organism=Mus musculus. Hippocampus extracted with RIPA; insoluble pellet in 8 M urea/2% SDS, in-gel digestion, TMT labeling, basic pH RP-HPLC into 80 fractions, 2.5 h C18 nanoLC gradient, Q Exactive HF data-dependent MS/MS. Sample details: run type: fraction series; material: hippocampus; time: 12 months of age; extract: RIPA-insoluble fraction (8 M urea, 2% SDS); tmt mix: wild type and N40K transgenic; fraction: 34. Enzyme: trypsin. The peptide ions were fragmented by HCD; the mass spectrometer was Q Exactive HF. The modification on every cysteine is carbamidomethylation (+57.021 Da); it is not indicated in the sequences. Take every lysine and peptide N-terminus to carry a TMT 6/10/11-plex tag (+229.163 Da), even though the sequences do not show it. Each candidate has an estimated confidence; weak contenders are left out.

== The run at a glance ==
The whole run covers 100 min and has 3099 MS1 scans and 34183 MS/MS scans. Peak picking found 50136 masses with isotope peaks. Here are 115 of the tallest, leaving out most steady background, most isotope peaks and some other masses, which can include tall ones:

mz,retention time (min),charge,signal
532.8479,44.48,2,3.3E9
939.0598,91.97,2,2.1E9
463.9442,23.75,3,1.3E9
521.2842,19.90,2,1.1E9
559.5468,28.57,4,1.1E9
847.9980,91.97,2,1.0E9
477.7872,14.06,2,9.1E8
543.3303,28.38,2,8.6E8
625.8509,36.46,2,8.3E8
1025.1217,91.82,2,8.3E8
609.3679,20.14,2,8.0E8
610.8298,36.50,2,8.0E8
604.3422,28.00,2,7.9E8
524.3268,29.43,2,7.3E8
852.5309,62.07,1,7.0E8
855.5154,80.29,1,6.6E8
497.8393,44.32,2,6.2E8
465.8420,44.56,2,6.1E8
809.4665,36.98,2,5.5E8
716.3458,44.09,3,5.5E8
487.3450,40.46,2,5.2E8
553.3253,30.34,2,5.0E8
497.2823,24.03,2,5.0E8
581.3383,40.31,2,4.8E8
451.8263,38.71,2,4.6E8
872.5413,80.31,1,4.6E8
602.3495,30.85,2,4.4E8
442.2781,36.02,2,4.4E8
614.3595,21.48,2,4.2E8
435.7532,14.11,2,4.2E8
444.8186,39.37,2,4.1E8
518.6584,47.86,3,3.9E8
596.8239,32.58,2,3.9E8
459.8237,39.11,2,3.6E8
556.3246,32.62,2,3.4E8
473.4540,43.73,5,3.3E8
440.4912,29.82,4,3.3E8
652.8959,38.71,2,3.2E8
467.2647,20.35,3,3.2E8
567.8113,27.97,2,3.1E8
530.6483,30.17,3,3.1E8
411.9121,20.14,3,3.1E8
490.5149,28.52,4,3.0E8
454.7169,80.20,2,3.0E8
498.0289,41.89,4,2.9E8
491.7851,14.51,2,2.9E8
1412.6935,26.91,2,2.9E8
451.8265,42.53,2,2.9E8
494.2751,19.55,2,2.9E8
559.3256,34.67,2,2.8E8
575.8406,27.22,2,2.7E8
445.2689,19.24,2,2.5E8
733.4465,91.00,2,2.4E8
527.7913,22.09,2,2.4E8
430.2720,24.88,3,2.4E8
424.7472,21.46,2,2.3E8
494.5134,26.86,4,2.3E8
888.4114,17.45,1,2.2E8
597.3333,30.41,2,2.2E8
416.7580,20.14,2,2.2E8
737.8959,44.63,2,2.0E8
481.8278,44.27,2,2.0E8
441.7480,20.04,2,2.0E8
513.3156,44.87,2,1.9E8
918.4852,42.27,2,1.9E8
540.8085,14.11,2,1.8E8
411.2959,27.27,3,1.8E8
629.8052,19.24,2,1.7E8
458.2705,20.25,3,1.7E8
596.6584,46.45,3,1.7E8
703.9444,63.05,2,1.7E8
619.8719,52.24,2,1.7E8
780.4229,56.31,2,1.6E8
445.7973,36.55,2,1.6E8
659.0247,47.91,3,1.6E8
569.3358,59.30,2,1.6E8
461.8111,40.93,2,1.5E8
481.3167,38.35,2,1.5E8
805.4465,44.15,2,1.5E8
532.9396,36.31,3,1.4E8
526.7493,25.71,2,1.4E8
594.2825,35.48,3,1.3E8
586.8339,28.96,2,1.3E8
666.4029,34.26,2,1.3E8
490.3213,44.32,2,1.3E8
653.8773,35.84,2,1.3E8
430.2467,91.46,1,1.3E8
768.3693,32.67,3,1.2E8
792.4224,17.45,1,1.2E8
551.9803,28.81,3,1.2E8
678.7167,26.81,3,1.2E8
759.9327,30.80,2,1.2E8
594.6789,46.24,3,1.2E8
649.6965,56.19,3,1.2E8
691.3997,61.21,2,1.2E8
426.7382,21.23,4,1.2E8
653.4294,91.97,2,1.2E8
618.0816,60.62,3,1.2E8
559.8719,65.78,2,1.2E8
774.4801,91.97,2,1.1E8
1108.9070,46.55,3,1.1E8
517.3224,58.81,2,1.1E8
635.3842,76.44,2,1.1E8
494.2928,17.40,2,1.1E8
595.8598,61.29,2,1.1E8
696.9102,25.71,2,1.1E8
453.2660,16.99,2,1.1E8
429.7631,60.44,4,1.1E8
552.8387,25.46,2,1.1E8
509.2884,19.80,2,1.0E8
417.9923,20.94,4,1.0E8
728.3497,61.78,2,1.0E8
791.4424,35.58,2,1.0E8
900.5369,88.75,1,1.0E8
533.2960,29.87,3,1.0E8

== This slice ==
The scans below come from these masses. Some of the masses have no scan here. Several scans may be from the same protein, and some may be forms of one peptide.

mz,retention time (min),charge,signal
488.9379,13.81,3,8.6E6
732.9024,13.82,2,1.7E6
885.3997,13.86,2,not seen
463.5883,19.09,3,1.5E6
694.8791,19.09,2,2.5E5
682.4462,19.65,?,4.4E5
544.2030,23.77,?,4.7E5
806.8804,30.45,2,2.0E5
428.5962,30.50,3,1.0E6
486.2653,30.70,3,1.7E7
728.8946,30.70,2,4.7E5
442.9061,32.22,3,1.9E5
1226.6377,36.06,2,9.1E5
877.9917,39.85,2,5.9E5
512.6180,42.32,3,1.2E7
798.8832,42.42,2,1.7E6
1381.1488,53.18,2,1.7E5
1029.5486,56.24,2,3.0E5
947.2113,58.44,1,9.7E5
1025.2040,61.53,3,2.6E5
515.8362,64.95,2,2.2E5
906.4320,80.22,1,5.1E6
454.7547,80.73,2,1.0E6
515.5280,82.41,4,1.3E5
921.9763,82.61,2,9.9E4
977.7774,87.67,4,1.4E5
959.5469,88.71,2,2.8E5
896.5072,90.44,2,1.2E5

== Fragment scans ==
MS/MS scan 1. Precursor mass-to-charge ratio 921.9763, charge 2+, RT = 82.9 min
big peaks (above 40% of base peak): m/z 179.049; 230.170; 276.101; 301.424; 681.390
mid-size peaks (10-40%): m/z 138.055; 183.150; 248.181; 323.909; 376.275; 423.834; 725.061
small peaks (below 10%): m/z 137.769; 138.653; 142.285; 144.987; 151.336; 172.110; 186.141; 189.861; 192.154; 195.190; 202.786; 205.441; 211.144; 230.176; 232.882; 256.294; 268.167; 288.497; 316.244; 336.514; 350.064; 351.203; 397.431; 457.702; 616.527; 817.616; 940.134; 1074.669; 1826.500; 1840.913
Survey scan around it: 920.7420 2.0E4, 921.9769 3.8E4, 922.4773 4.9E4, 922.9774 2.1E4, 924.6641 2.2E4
Candidate peptides: unidentified

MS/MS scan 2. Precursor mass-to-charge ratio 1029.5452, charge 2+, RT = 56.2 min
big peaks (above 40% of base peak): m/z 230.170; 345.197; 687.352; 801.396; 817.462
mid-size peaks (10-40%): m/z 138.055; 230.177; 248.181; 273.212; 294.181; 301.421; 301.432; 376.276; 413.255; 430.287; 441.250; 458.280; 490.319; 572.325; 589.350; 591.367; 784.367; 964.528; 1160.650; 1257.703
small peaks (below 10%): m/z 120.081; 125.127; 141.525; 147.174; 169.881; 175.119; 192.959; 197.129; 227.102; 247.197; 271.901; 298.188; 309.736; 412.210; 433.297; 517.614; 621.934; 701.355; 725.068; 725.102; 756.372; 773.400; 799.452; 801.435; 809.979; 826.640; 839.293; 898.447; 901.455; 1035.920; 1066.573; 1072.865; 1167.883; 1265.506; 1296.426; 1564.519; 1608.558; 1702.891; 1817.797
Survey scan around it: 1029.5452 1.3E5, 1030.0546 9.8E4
Candidate peptides:
1. DINDNPPVFPETNK | 90%
Marked peaks: 120.081 imm F, 197.129 internal PV, 227.102 internal PE, 230.170 tag ion, 294.181 internal PPV, 345.197 b1, 376.276 y1, 430.287 a2, 441.250 internal PPVF, 458.280 b2, 490.319 y2, 572.325 b3, 591.367 y3, 687.352 b4, 773.400 a5, 784.367 b5-NH3, 799.452 y5-H2O, 801.396 b5, 817.462 y5, 898.447 b6, 964.528 y6, 1160.650 y8, 1257.703 y9

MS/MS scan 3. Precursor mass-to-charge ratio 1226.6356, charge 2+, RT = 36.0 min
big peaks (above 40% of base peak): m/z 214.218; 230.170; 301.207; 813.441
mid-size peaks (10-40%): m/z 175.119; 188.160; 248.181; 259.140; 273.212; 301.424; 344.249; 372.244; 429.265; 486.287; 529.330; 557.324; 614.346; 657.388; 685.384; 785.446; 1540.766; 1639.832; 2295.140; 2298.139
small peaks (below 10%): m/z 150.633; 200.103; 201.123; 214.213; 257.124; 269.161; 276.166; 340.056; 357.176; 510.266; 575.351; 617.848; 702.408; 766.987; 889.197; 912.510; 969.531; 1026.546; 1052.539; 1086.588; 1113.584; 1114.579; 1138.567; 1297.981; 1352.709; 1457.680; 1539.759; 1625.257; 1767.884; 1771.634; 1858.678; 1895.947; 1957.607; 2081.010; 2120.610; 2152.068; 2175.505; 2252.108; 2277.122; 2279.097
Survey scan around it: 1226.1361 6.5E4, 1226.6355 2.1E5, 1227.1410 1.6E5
Candidate peptides:
1. AAGGAGAQVGGSISSGSSASSVTVTR at M+1 | 40%
Marked peaks: 175.119 y1, 200.103 internal AQ, 201.123 internal SI, 230.170 tag ion, 257.124 internal GAQ, 259.140 y2-NH3, 273.212 a1, 276.166 y2, 301.207 b1, 344.249 a2, 372.244 b2, 429.265 b3, 486.287 b4, 529.330 a5, 557.324 b5, 575.351 y5, 614.346 b6, 657.388 a7, 685.384 b7, 785.446 a8, 813.441 b8, 912.510 b9, 969.531 b10, 1026.546 b11, 1113.584 b12, 1114.579 b12 isotope, 1138.567 y12, 1539.759 y17, 1540.766 y17 isotope

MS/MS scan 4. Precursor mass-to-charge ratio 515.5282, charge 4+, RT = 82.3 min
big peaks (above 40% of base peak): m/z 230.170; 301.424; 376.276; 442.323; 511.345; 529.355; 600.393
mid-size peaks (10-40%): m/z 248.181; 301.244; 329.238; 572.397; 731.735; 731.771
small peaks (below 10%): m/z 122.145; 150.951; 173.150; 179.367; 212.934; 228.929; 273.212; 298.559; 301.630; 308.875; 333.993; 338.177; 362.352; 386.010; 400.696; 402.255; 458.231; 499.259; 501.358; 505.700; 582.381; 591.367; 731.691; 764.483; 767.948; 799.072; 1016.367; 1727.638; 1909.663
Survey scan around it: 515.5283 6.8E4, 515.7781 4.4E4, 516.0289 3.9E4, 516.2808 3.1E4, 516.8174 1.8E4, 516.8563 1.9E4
Candidate peptides: none found

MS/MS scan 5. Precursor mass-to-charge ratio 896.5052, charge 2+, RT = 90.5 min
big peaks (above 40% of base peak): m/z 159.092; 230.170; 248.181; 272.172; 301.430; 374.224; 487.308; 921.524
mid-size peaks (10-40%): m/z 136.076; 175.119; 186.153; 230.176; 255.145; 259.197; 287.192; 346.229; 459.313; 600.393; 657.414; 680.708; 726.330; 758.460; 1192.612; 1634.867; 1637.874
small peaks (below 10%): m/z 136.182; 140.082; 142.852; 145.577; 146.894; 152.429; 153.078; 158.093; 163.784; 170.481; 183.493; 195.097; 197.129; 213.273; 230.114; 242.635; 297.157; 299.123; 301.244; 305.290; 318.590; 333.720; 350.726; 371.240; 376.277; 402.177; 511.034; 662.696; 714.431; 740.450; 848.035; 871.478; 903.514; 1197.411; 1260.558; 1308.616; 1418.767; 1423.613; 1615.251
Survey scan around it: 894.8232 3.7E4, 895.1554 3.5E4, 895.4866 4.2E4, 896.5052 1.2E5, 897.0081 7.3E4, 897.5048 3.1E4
Candidate peptides:
1. GSLIGTYWNTVVPR | 99%
Marked peaks: 136.076 imm Y, 158.093 y1-NH3, 159.092 imm W, 175.119 y1, 197.129 internal VP, 230.170 tag ion, 255.145 y2-NH3, 259.197 a1, 272.172 y2, 287.192 b1, 346.229 a2, 371.240 y3, 374.224 b2, 402.177 internal WNT, 459.313 a3, 487.308 b3, 600.393 b4, 657.414 b5, 740.450 b6-H2O, 758.460 b6, 871.478 y7, 903.514 b7-H2O, 921.524 b7, 1192.612 y10, 1418.767 y12

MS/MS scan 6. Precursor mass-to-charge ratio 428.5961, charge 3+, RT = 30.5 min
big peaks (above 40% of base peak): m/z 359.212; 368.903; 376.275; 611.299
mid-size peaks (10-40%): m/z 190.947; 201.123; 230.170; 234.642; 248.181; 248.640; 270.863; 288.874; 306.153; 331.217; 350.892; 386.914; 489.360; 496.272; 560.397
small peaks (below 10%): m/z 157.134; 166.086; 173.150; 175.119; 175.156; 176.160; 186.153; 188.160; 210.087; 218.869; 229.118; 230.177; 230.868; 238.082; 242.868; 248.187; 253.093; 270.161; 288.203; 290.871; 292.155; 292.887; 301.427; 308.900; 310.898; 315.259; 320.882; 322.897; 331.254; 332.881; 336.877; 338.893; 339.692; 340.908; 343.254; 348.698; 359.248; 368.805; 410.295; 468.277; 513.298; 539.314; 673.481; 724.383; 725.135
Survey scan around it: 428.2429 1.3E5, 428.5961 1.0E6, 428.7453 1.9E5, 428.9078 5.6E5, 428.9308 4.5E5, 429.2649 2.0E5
Candidate peptides:
1. EHDIAIK | 99%
Marked peaks: 201.123 internal DI-CO, 229.118 internal DI, 230.170 tag ion, 248.640 b2++, 253.093 internal HD, 306.153 b3++, 331.217 a1, 359.212 b1, 359.248 y1-NH3, 376.275 y1, 468.277 a2, 489.360 y2, 496.272 b2, 560.397 y3, 611.299 b3, 673.481 y4, 724.383 b4

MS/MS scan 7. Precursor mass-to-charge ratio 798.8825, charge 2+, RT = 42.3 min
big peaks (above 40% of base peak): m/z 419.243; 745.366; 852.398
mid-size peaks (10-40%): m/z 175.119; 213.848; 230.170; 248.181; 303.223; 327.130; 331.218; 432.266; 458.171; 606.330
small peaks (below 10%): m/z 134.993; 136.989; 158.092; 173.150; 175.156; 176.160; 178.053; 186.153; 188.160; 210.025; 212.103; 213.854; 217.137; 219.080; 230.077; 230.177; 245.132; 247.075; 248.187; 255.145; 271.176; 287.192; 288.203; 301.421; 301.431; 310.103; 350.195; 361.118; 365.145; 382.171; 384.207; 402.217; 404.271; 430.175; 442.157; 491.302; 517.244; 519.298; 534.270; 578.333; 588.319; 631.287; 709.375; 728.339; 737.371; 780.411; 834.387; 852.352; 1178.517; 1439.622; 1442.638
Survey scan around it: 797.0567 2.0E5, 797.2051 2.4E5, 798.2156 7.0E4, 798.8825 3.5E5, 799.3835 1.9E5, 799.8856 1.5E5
Candidate peptides:
1. TTSSMDPNDMLR | 99%
Marked peaks: 158.092 y1-NH3, 175.119 y1, 212.103 internal PN, 217.137 internal ML-CO, 219.080 internal SM, 230.077 internal ND, 230.170 tag ion, 245.132 internal ML, 247.075 internal MD, 271.176 y2-NH3, 288.203 y2, 303.223 a1, 327.130 internal DPN, 331.218 b1, 361.118 internal NDM, 402.217 y3-NH3, 404.271 a2, 419.243 y3, 432.266 b2, 442.157 internal DPND, 458.171 internal MDPN, 491.302 a3, 517.244 y4-NH3, 519.298 b3, 534.270 y4, 578.333 a4, 588.319 b4-H2O, 606.330 b4, 631.287 y5-NH3, 709.375 a5, 728.339 y6-NH3, 737.371 b5, 745.366 y6, 834.387 b6-H2O, 852.398 b6, 1178.517 b9

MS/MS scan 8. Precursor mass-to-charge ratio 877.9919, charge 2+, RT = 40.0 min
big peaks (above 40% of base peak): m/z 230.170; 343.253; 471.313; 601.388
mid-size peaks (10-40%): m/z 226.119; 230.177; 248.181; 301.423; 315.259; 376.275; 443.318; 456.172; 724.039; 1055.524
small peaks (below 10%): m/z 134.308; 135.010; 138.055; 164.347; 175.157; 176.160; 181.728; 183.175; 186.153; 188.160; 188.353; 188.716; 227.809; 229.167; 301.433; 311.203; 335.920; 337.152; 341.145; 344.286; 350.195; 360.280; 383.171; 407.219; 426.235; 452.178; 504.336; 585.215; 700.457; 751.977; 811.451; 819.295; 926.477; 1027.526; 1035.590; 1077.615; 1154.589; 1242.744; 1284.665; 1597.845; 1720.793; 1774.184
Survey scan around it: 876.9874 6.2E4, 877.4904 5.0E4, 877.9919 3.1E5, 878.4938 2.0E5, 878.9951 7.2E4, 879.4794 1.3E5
Candidate peptides:
1. LQPQDDEVPQK | 99%
Marked peaks: 226.119 internal QP, 230.170 tag ion, 315.259 a1, 341.145 internal PQD, 343.253 b1, 376.275 y1, 443.318 a2, 456.172 internal PQDD, 471.313 b2, 504.336 y2, 585.215 internal PQDDE, 601.388 y3, 700.457 y4, 811.451 b5, 926.477 b6, 1027.526 a7, 1055.524 b7, 1154.589 b8, 1284.665 y9

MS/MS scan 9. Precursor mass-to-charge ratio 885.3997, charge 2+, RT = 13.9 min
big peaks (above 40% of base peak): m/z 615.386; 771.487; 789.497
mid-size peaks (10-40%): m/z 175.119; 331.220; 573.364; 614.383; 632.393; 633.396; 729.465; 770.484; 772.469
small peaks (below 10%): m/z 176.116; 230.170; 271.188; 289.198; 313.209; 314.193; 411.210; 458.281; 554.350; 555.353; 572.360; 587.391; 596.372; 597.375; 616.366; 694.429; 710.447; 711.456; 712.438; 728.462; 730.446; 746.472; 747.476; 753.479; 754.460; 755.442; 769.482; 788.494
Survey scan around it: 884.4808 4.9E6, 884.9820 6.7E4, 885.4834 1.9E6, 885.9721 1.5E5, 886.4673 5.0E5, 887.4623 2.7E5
Candidate peptides: unknown

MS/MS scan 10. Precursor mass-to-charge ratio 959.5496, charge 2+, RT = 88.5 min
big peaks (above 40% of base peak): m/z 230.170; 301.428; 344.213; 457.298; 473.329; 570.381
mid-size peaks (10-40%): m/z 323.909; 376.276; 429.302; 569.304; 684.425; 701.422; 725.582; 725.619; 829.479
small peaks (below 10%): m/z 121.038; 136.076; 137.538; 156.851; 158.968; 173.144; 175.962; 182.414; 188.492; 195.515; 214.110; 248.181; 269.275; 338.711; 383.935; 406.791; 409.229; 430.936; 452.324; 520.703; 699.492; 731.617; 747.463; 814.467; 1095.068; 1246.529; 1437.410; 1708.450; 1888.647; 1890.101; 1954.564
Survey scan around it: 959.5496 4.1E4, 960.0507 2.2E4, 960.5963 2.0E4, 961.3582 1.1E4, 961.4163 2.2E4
Candidate peptides:
1. NILMQLYEPNPK | 99%
Marked peaks: 136.076 imm Y, 230.170 tag ion, 344.213 b1, 376.276 y1, 429.302 a2, 457.298 b2, 473.329 y2, 570.381 b3, 684.425 y4, 701.422 b4, 829.479 b5

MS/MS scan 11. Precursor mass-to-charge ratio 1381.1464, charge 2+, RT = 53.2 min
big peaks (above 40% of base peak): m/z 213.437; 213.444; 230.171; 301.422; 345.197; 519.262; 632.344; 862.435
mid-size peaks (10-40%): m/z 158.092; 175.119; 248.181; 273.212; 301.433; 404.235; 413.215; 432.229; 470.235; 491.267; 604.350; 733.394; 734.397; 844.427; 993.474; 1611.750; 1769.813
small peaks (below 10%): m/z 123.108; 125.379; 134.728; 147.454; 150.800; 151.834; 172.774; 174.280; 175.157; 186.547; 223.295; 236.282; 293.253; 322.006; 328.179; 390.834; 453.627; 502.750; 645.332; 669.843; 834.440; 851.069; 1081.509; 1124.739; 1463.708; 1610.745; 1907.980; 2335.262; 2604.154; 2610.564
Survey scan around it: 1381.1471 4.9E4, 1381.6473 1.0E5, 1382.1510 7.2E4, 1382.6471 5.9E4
Candidate peptides:
1. DSSLTEMSASSMSSAGSTVASAGPSAR | 90%
Marked peaks: 158.092 y1-NH3, 175.119 y1, 230.171 tag ion, 345.197 b1, 404.235 a2, 413.215 y4-NH3, 432.229 b2, 470.235 y5-NH3, 491.267 a3, 519.262 b3, 604.350 a4, 632.344 b4, 645.332 y7, 733.394 b5, 834.440 a6, 844.427 b6-H2O, 862.435 b6, 993.474 b7, 1610.745 y18, 1611.750 y18 isotope

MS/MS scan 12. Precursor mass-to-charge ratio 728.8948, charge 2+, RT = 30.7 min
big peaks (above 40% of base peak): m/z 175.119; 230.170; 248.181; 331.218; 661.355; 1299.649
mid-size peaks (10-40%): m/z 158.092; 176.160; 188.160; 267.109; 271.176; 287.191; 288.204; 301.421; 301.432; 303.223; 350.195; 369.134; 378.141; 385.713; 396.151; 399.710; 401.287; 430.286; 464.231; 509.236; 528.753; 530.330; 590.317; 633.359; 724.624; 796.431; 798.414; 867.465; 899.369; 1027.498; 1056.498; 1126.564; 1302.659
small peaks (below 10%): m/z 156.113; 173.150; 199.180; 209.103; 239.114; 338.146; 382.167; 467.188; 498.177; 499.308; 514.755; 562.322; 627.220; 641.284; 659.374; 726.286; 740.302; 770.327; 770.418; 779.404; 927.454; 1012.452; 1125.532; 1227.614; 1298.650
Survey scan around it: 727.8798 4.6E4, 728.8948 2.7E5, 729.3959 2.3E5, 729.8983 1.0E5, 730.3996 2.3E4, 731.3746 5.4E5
Candidate peptides:
1. TVCAHEELLR | 99%
Marked peaks: 158.092 y1-NH3, 175.119 y1, 209.103 internal AH, 230.170 tag ion, 239.114 internal HE-CO, 267.109 internal HE, 271.176 y2-NH3, 288.204 y2, 303.223 a1, 331.218 b1, 338.146 internal AHE, 369.134 internal CAH, 378.141 internal HEE-H2O, 396.151 internal HEE, 399.710 b5++, 401.287 y3, 430.286 b2, 464.231 b6++, 467.188 internal AHEE, 498.177 internal CAHE, 509.236 internal HEEL, 528.753 b7++, 530.330 y4, 562.322 a3, 590.317 b3, 633.359 a4, 659.374 y5, 661.355 b4, 770.418 a5, 779.404 y6-NH3, 796.431 y6, 798.414 b5, 867.465 y7, 927.454 b6, 1027.498 y8, 1056.498 b7, 1126.564 y9

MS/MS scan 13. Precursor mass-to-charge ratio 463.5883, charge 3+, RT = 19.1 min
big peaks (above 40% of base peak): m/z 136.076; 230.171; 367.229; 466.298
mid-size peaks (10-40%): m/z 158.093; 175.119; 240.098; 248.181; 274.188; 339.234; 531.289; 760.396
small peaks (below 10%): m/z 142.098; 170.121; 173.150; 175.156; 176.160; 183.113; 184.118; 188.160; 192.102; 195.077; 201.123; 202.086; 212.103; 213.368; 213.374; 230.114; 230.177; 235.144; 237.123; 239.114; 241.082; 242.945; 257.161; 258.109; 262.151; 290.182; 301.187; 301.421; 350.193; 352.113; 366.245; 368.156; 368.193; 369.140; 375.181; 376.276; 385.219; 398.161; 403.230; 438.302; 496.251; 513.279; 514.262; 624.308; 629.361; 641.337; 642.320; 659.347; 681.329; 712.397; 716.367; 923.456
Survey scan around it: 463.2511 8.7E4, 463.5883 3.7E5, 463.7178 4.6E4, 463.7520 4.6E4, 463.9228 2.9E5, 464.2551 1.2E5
Candidate peptides:
1. HVYTQQEVR | 99%
Marked peaks: 136.076 imm Y, 158.093 y1-NH3, 175.119 y1, 184.118 b1++, 212.103 internal TQ-H2O, 230.114 internal TQ, 230.171 tag ion, 240.098 internal QE-H2O, 257.161 y2-NH3, 258.109 internal QE, 274.188 y2, 339.234 a1, 367.229 b1, 385.219 y3-H2O, 403.230 y3, 438.302 a2, 466.298 b2, 513.279 y4-H2O, 514.262 y4-NH3, 531.289 y4, 629.361 b3, 641.337 y5-H2O, 642.320 y5-NH3, 659.347 y5, 712.397 b4-H2O, 760.396 y6, 923.456 y7

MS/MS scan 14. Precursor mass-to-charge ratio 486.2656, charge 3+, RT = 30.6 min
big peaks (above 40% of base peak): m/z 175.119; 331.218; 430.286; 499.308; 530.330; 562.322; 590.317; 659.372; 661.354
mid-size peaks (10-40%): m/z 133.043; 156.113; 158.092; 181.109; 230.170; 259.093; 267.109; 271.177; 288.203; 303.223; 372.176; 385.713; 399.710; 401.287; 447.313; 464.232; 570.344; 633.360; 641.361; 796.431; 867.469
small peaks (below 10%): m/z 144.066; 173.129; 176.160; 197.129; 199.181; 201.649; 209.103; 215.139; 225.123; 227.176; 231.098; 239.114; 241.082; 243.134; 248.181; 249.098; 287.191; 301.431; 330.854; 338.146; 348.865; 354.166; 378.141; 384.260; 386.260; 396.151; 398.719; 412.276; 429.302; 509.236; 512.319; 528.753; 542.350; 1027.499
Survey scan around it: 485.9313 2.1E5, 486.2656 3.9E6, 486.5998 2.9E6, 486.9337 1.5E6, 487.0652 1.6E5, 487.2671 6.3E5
The same neutral mass as scan 12, at another charge and at about the same time. The peaks in common include scan 12's y1, y2, y3, y4, y5, y6, y7 and y8.
Candidate peptides:
1. TVCAHEELLR | 99%
Marked peaks: 133.043 imm C(cam), 158.092 y1-NH3, 175.119 y1, 181.109 internal AH-CO, 199.181 internal LL-CO, 209.103 internal AH, 215.139 internal EL-CO, 225.123 internal EL-H2O, 227.176 internal LL, 230.170 tag ion, 231.098 internal EE-CO, 239.114 internal HE-CO, 241.082 internal EE-H2O, 243.134 internal EL, 249.098 internal HE-H2O, 259.093 internal EE, 267.109 internal HE, 271.177 y2-NH3, 288.203 y2, 303.223 a1, 331.218 b1, 338.146 internal AHE, 354.166 internal EEL-H2O, 372.176 internal EEL, 378.141 internal HEE-H2O, 384.260 y3-NH3, 396.151 internal HEE, 398.719 y6++, 399.710 b5++, 401.287 y3, 412.276 b2-H2O, 430.286 b2, 464.232 b6++, 509.236 internal HEEL, 512.319 y4-H2O, 528.753 b7++, 530.330 y4, 562.322 a3, 590.317 b3, 633.360 a4, 641.361 y5-H2O, 659.372 y5, 661.354 b4, 796.431 y6, 867.469 y7, 1027.499 y8

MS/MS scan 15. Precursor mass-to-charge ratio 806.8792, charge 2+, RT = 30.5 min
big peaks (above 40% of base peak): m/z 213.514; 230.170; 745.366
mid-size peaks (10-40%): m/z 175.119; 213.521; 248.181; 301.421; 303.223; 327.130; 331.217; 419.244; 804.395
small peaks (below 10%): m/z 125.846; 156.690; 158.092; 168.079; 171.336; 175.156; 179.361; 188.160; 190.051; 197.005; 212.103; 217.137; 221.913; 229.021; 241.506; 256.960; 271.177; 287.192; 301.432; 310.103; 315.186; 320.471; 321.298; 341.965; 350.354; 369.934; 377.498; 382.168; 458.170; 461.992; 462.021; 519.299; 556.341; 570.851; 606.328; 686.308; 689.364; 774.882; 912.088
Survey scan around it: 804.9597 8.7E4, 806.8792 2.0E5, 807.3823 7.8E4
Compared with scan 7, the neutral mass is about 15.99 Da heavier. The peaks in common include that scan's b1, b3, b4, y1, y3 and y6.
Candidate peptides:
1. TTSSM[+15.9949]DPNDMLR | 95%
Marked peaks: 158.092 y1-NH3, 175.119 y1, 230.170 tag ion, 271.177 y2-NH3, 303.223 a1, 327.130 internal DPN, 331.217 b1, 419.244 y3, 458.170 internal PNDM, 519.299 b3, 606.328 b4, 689.364 b5-CH4SO, 745.366 y6, 774.882 parent-CH4SO++, 804.395 b6-CH4SO

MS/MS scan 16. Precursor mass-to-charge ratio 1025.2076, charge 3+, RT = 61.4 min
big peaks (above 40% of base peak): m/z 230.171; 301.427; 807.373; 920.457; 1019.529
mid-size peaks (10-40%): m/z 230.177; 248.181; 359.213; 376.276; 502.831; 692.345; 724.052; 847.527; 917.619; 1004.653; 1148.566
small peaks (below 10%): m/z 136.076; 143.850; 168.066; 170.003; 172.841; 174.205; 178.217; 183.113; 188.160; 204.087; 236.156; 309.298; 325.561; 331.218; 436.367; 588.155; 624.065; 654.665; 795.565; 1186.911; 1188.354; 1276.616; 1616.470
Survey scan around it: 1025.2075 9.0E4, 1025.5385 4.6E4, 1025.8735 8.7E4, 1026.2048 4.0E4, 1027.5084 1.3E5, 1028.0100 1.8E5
Candidate peptides:
1. EFGEDLVEQNSSYVQDSPSKK | 99%
Marked peaks: 136.076 imm Y, 230.171 tag ion, 331.218 a1, 359.213 b1, 376.276 y1, 502.831 y5++, 692.345 b4, 807.373 b5, 917.619 y4, 920.457 b6, 1004.653 y5, 1019.529 b7, 1148.566 b8, 1276.616 b9

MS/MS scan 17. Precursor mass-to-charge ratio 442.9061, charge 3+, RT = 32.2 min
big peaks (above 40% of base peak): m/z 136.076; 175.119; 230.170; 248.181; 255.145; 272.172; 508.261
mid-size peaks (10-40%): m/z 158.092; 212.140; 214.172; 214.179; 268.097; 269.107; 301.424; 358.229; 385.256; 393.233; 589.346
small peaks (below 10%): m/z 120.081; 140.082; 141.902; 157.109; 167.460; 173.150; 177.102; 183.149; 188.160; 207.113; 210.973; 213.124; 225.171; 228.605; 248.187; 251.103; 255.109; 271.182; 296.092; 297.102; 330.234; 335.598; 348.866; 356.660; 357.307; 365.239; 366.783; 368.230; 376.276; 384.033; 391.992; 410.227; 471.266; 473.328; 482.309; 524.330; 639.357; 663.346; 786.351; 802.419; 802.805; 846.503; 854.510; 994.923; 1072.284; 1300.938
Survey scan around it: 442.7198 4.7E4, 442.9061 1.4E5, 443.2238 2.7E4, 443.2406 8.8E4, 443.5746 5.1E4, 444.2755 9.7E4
Candidate peptides:
1. YDYDRLPR | 99%
Marked peaks: 136.076 imm Y, 157.109 y1-H2O, 158.092 y1-NH3, 175.119 y1, 230.170 tag ion, 255.145 y2-NH3, 271.182 y4++, 272.172 y2, 365.239 a1, 368.230 y3-NH3, 385.256 y3, 393.233 b1, 410.227 y6++, 508.261 b2, 524.330 y4-NH3, 639.357 y5-NH3, 786.351 b4, 802.419 y6-NH3

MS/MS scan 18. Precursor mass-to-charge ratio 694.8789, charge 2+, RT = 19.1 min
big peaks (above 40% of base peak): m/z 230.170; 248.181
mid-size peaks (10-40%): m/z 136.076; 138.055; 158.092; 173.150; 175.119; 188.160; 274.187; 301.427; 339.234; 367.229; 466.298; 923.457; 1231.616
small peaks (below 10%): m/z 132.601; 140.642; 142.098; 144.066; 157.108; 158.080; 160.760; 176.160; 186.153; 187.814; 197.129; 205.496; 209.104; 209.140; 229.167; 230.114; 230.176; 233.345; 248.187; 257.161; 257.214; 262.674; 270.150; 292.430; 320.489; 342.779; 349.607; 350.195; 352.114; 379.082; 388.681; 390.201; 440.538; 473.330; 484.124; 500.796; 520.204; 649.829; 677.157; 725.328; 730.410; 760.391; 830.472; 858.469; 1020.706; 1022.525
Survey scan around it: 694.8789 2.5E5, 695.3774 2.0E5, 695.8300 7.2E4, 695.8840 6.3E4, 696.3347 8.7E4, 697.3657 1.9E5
The same neutral mass as scan 13, in a different charge state and at about the same time. Recurring here: scan 13's b1, b2, y1, y2, y6 and y7.
Candidate peptides:
1. HVYTQQEVR | 99%
Marked peaks: 136.076 imm Y, 157.108 y1-H2O, 158.092 y1-NH3, 175.119 y1, 230.170 tag ion, 257.161 y2-NH3, 274.187 y2, 339.234 a1, 367.229 b1, 466.298 b2, 730.410 b4, 760.391 y6, 830.472 a5, 858.469 b5, 923.457 y7, 1022.525 y8

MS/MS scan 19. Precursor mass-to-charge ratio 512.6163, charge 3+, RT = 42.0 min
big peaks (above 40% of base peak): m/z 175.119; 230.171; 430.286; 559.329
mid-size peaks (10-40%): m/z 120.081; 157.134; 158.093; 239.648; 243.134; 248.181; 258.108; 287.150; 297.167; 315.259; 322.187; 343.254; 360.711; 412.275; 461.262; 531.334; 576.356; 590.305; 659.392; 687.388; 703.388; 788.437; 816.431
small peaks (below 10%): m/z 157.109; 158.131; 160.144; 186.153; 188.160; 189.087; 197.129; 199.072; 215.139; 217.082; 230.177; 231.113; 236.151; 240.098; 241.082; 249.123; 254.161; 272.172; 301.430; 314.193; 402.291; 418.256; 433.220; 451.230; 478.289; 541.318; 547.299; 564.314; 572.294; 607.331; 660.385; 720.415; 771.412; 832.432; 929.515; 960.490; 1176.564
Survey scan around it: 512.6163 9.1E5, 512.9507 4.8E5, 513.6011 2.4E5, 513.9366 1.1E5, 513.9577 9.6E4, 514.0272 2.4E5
Candidate peptides:
1. LSEQELEFRR | 99%
Marked peaks: 120.081 imm F, 157.109 y1-H2O, 158.093 y1-NH3, 175.119 y1, 189.087 internal SE-CO, 199.072 internal SE-H2O, 215.139 internal EL-CO, 217.082 internal SE, 230.171 tag ion, 239.648 y3++, 240.098 internal EQ-H2O, 243.134 internal EL, 258.108 internal EQ, 314.193 y2-NH3, 315.259 a1, 343.254 b1, 360.711 y5++, 402.291 a2, 412.275 b2-H2O, 430.286 b2, 433.220 internal EFR, 461.262 y3-NH3, 478.289 y3, 531.334 a3, 541.318 b3-H2O, 559.329 b3, 590.305 y4-NH3, 607.331 y4, 659.392 a4, 687.388 b4, 703.388 y5-NH3, 720.415 y5, 788.437 a5, 816.431 b5, 832.432 y6-NH3, 929.515 b6, 960.490 y7-NH3, 1176.564 y9-NH3

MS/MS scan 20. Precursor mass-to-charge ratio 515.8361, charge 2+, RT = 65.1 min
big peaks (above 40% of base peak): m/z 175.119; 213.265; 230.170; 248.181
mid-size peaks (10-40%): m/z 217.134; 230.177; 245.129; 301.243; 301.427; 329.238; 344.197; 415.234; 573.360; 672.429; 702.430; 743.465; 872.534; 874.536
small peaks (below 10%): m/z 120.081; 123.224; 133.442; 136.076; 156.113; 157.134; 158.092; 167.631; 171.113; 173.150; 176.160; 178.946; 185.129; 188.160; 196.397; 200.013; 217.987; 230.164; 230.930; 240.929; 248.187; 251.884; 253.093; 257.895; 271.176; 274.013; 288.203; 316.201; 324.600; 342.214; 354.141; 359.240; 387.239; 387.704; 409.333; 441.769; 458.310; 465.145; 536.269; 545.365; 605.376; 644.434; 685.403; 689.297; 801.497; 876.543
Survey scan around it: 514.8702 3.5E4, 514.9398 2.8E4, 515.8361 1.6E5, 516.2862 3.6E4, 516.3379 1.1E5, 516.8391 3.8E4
Candidate peptides:
1. VPFVAIR | 99%
Marked peaks: 120.081 imm F, 158.092 y1-NH3, 175.119 y1, 230.170 tag ion, 271.176 y2-NH3, 288.203 y2, 301.243 a1, 329.238 b1, 342.214 y3-NH3, 344.197 internal PFV, 359.240 y3, 415.234 internal PFVA, 458.310 y4, 545.365 a3, 573.360 b3, 605.376 y5, 644.434 a4, 672.429 b4, 685.403 y6-NH3, 702.430 y6, 743.465 b5

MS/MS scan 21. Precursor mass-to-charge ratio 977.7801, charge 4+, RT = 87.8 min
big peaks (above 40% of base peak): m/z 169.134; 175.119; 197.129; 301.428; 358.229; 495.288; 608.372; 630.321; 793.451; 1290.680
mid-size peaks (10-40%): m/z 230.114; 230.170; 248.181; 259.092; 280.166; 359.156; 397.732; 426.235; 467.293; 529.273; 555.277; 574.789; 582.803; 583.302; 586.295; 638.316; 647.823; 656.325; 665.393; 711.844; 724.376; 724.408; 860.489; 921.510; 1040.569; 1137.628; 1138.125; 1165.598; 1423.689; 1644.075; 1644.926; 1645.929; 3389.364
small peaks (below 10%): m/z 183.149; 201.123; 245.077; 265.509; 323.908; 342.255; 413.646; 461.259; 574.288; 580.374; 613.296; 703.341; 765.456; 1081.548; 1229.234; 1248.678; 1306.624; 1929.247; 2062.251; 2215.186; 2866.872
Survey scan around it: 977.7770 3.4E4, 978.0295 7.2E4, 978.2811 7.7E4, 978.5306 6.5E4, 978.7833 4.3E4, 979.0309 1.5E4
Candidate peptides:
1. QHLGQQGADEEVIPVTQETVVLPIPVRDTPQER | 90%
Marked peaks: 169.134 internal PV-CO, 175.119 y1, 197.129 internal PV, 201.123 internal VT, 230.114 internal TQ, 230.170 tag ion, 245.077 internal DE, 259.092 internal EE, 358.229 b1, 359.156 internal TQE, 426.235 internal PVTQ, 461.259 b6++, 467.293 a2, 495.288 b2, 529.273 y4, 555.277 internal PVTQE, 574.288 b9-NH3++, 580.374 a3, 582.803 b9++, 608.372 b3, 613.296 y5-NH3, 630.321 y5, 638.316 b10-H2O++, 656.325 internal PVTQET, 665.393 b4, 711.844 b11++, 765.456 a5, 793.451 b5, 860.489 y15++, 921.510 b6, 1137.628 y20++, 1290.680 y11-NH3

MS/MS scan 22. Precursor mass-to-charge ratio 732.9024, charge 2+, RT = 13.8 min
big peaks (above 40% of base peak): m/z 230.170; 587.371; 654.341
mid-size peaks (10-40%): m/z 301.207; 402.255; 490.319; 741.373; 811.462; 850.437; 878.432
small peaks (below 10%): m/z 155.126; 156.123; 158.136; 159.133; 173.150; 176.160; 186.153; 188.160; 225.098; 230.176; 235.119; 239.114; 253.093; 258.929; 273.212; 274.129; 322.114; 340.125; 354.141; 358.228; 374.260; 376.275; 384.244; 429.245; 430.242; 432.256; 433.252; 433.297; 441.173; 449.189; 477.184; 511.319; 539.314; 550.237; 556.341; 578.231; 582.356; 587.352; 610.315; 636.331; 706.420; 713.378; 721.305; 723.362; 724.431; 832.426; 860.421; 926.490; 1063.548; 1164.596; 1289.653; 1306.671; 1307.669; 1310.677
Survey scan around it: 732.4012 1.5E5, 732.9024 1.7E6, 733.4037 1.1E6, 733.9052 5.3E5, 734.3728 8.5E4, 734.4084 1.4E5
Candidate peptides:
1. ATHDSHPGGK | 99%
Marked peaks: 225.098 internal SH, 230.170 tag ion, 235.119 internal HP, 239.114 internal TH, 253.093 internal HD, 273.212 a1, 301.207 b1, 322.114 internal HDS-H2O, 340.125 internal HDS, 354.141 internal THD, 374.260 a2, 376.275 y1, 384.244 b2-H2O, 402.255 b2, 433.297 y2, 441.173 internal THDS, 477.184 internal HDSH, 490.319 y3, 511.319 a3, 539.314 b3, 587.371 y4, 636.331 b4-H2O, 654.341 b4, 713.378 a5, 723.362 b5-H2O, 724.431 y5, 741.373 b5, 811.462 y6, 850.437 a6, 860.421 b6-H2O, 878.432 b6, 926.490 y7, 1063.548 y8, 1164.596 y9

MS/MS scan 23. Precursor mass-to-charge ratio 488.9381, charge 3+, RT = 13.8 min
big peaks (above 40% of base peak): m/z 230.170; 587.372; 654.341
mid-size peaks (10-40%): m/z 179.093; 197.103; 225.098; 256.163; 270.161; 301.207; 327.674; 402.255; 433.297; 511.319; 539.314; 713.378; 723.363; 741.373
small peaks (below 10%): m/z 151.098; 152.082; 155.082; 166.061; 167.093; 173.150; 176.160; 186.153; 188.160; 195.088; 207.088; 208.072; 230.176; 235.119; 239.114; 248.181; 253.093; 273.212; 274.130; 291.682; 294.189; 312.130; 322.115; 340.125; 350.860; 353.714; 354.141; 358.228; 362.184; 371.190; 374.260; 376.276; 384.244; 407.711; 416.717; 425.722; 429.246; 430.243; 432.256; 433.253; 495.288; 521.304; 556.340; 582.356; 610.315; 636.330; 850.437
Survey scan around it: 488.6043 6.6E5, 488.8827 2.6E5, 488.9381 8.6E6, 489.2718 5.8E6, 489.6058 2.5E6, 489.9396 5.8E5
Same neutral mass as scan 22, at another charge and at about the same time. Shared peaks include scan 22's b1, b2, b3, b4, b5, y1, y2 and y4.
Candidate peptides:
1. ATHDSHPGGK | 99%
Marked peaks: 155.082 internal PG, 197.103 internal SH-CO, 207.088 internal SH-H2O, 225.098 internal SH, 230.170 tag ion, 235.119 internal HP, 239.114 internal TH, 253.093 internal HD, 270.161 b3++, 273.212 a1, 294.189 y4++, 301.207 b1, 322.115 internal HDS-H2O, 327.674 b4++, 340.125 internal HDS, 354.141 internal THD, 362.184 b5-H2O++, 371.190 b5++, 374.260 a2, 376.276 y1, 384.244 b2-H2O, 402.255 b2, 433.297 y2, 511.319 a3, 521.304 b3-H2O, 539.314 b3, 587.372 y4, 636.330 b4-H2O, 654.341 b4, 713.378 a5, 723.363 b5-H2O, 741.373 b5

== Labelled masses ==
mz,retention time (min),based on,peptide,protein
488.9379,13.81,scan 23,ATHDSHPGGK,Cntnap1
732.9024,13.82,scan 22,ATHDSHPGGK,Cntnap1
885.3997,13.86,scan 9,unlabelled,-
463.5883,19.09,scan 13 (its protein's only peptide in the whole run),HVYTQQEVR,Fig4 (rests on one peptide)
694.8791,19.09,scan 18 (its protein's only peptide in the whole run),HVYTQQEVR,Fig4 (rests on one peptide)
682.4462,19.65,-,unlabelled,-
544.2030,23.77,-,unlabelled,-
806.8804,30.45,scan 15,TTSSM[+15.9949]DPNDMLR,Mark1
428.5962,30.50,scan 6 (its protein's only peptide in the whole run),EHDIAIK,Cdc27 (rests on one peptide)
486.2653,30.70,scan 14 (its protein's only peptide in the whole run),TVCAHEELLR,Mfap2 (rests on one peptide)
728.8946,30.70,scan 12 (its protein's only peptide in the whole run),TVCAHEELLR,Mfap2 (rests on one peptide)
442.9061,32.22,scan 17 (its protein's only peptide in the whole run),YDYDRLPR,Pphln1 (rests on one peptide)
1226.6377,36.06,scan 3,AAGGAGAQVGGSISSGSSASSVTVTR at M+1 (only a guess),"Lmna, if the peptide is right"
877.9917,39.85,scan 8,LQPQDDEVPQK,Rnmt
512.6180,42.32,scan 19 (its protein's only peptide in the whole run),LSEQELEFRR,Immt (rests on one peptide)
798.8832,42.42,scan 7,TTSSMDPNDMLR,Mark1
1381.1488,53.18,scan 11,DSSLTEMSASSMSSAGSTVASAGPSAR,Mark1
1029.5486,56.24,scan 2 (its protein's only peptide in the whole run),DINDNPPVFPETNK,Pcdha12 (rests on one peptide)
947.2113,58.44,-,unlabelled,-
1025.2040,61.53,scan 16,EFGEDLVEQNSSYVQDSPSKK,Rnmt
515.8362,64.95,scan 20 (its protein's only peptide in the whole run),VPFVAIR,Sorcs3 (rests on one peptide)
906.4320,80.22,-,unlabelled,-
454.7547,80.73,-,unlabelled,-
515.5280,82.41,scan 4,unlabelled,-
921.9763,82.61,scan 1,unlabelled,-
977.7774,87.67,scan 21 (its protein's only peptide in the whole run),QHLGQQGADEEVIPVTQETVVLPIPVRDTPQER,RIKEN cDNA D430041D05 gene (A0A2R8VKG2) (rests on one peptide)
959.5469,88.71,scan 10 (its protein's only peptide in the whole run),NILMQLYEPNPK,Sparcl1 (rests on one peptide)
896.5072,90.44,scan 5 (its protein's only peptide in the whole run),GSLIGTYWNTVVPR,Tecpr2 (rests on one peptide)

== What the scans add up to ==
- Scans 7, 11 and 15: 2 peptides of Serine/threonine-protein kinase MARK1 (Mark1, Q8VHJ5). These scans cover residues 522-548 and 708-719 of its 795 residues.
- Scans 8 and 16: 2 peptides of mRNA cap guanine-N(7) methyltransferase (Rnmt, Q9D0L8). These scans cover residues 48-68 and 116-126 of its 465 residues.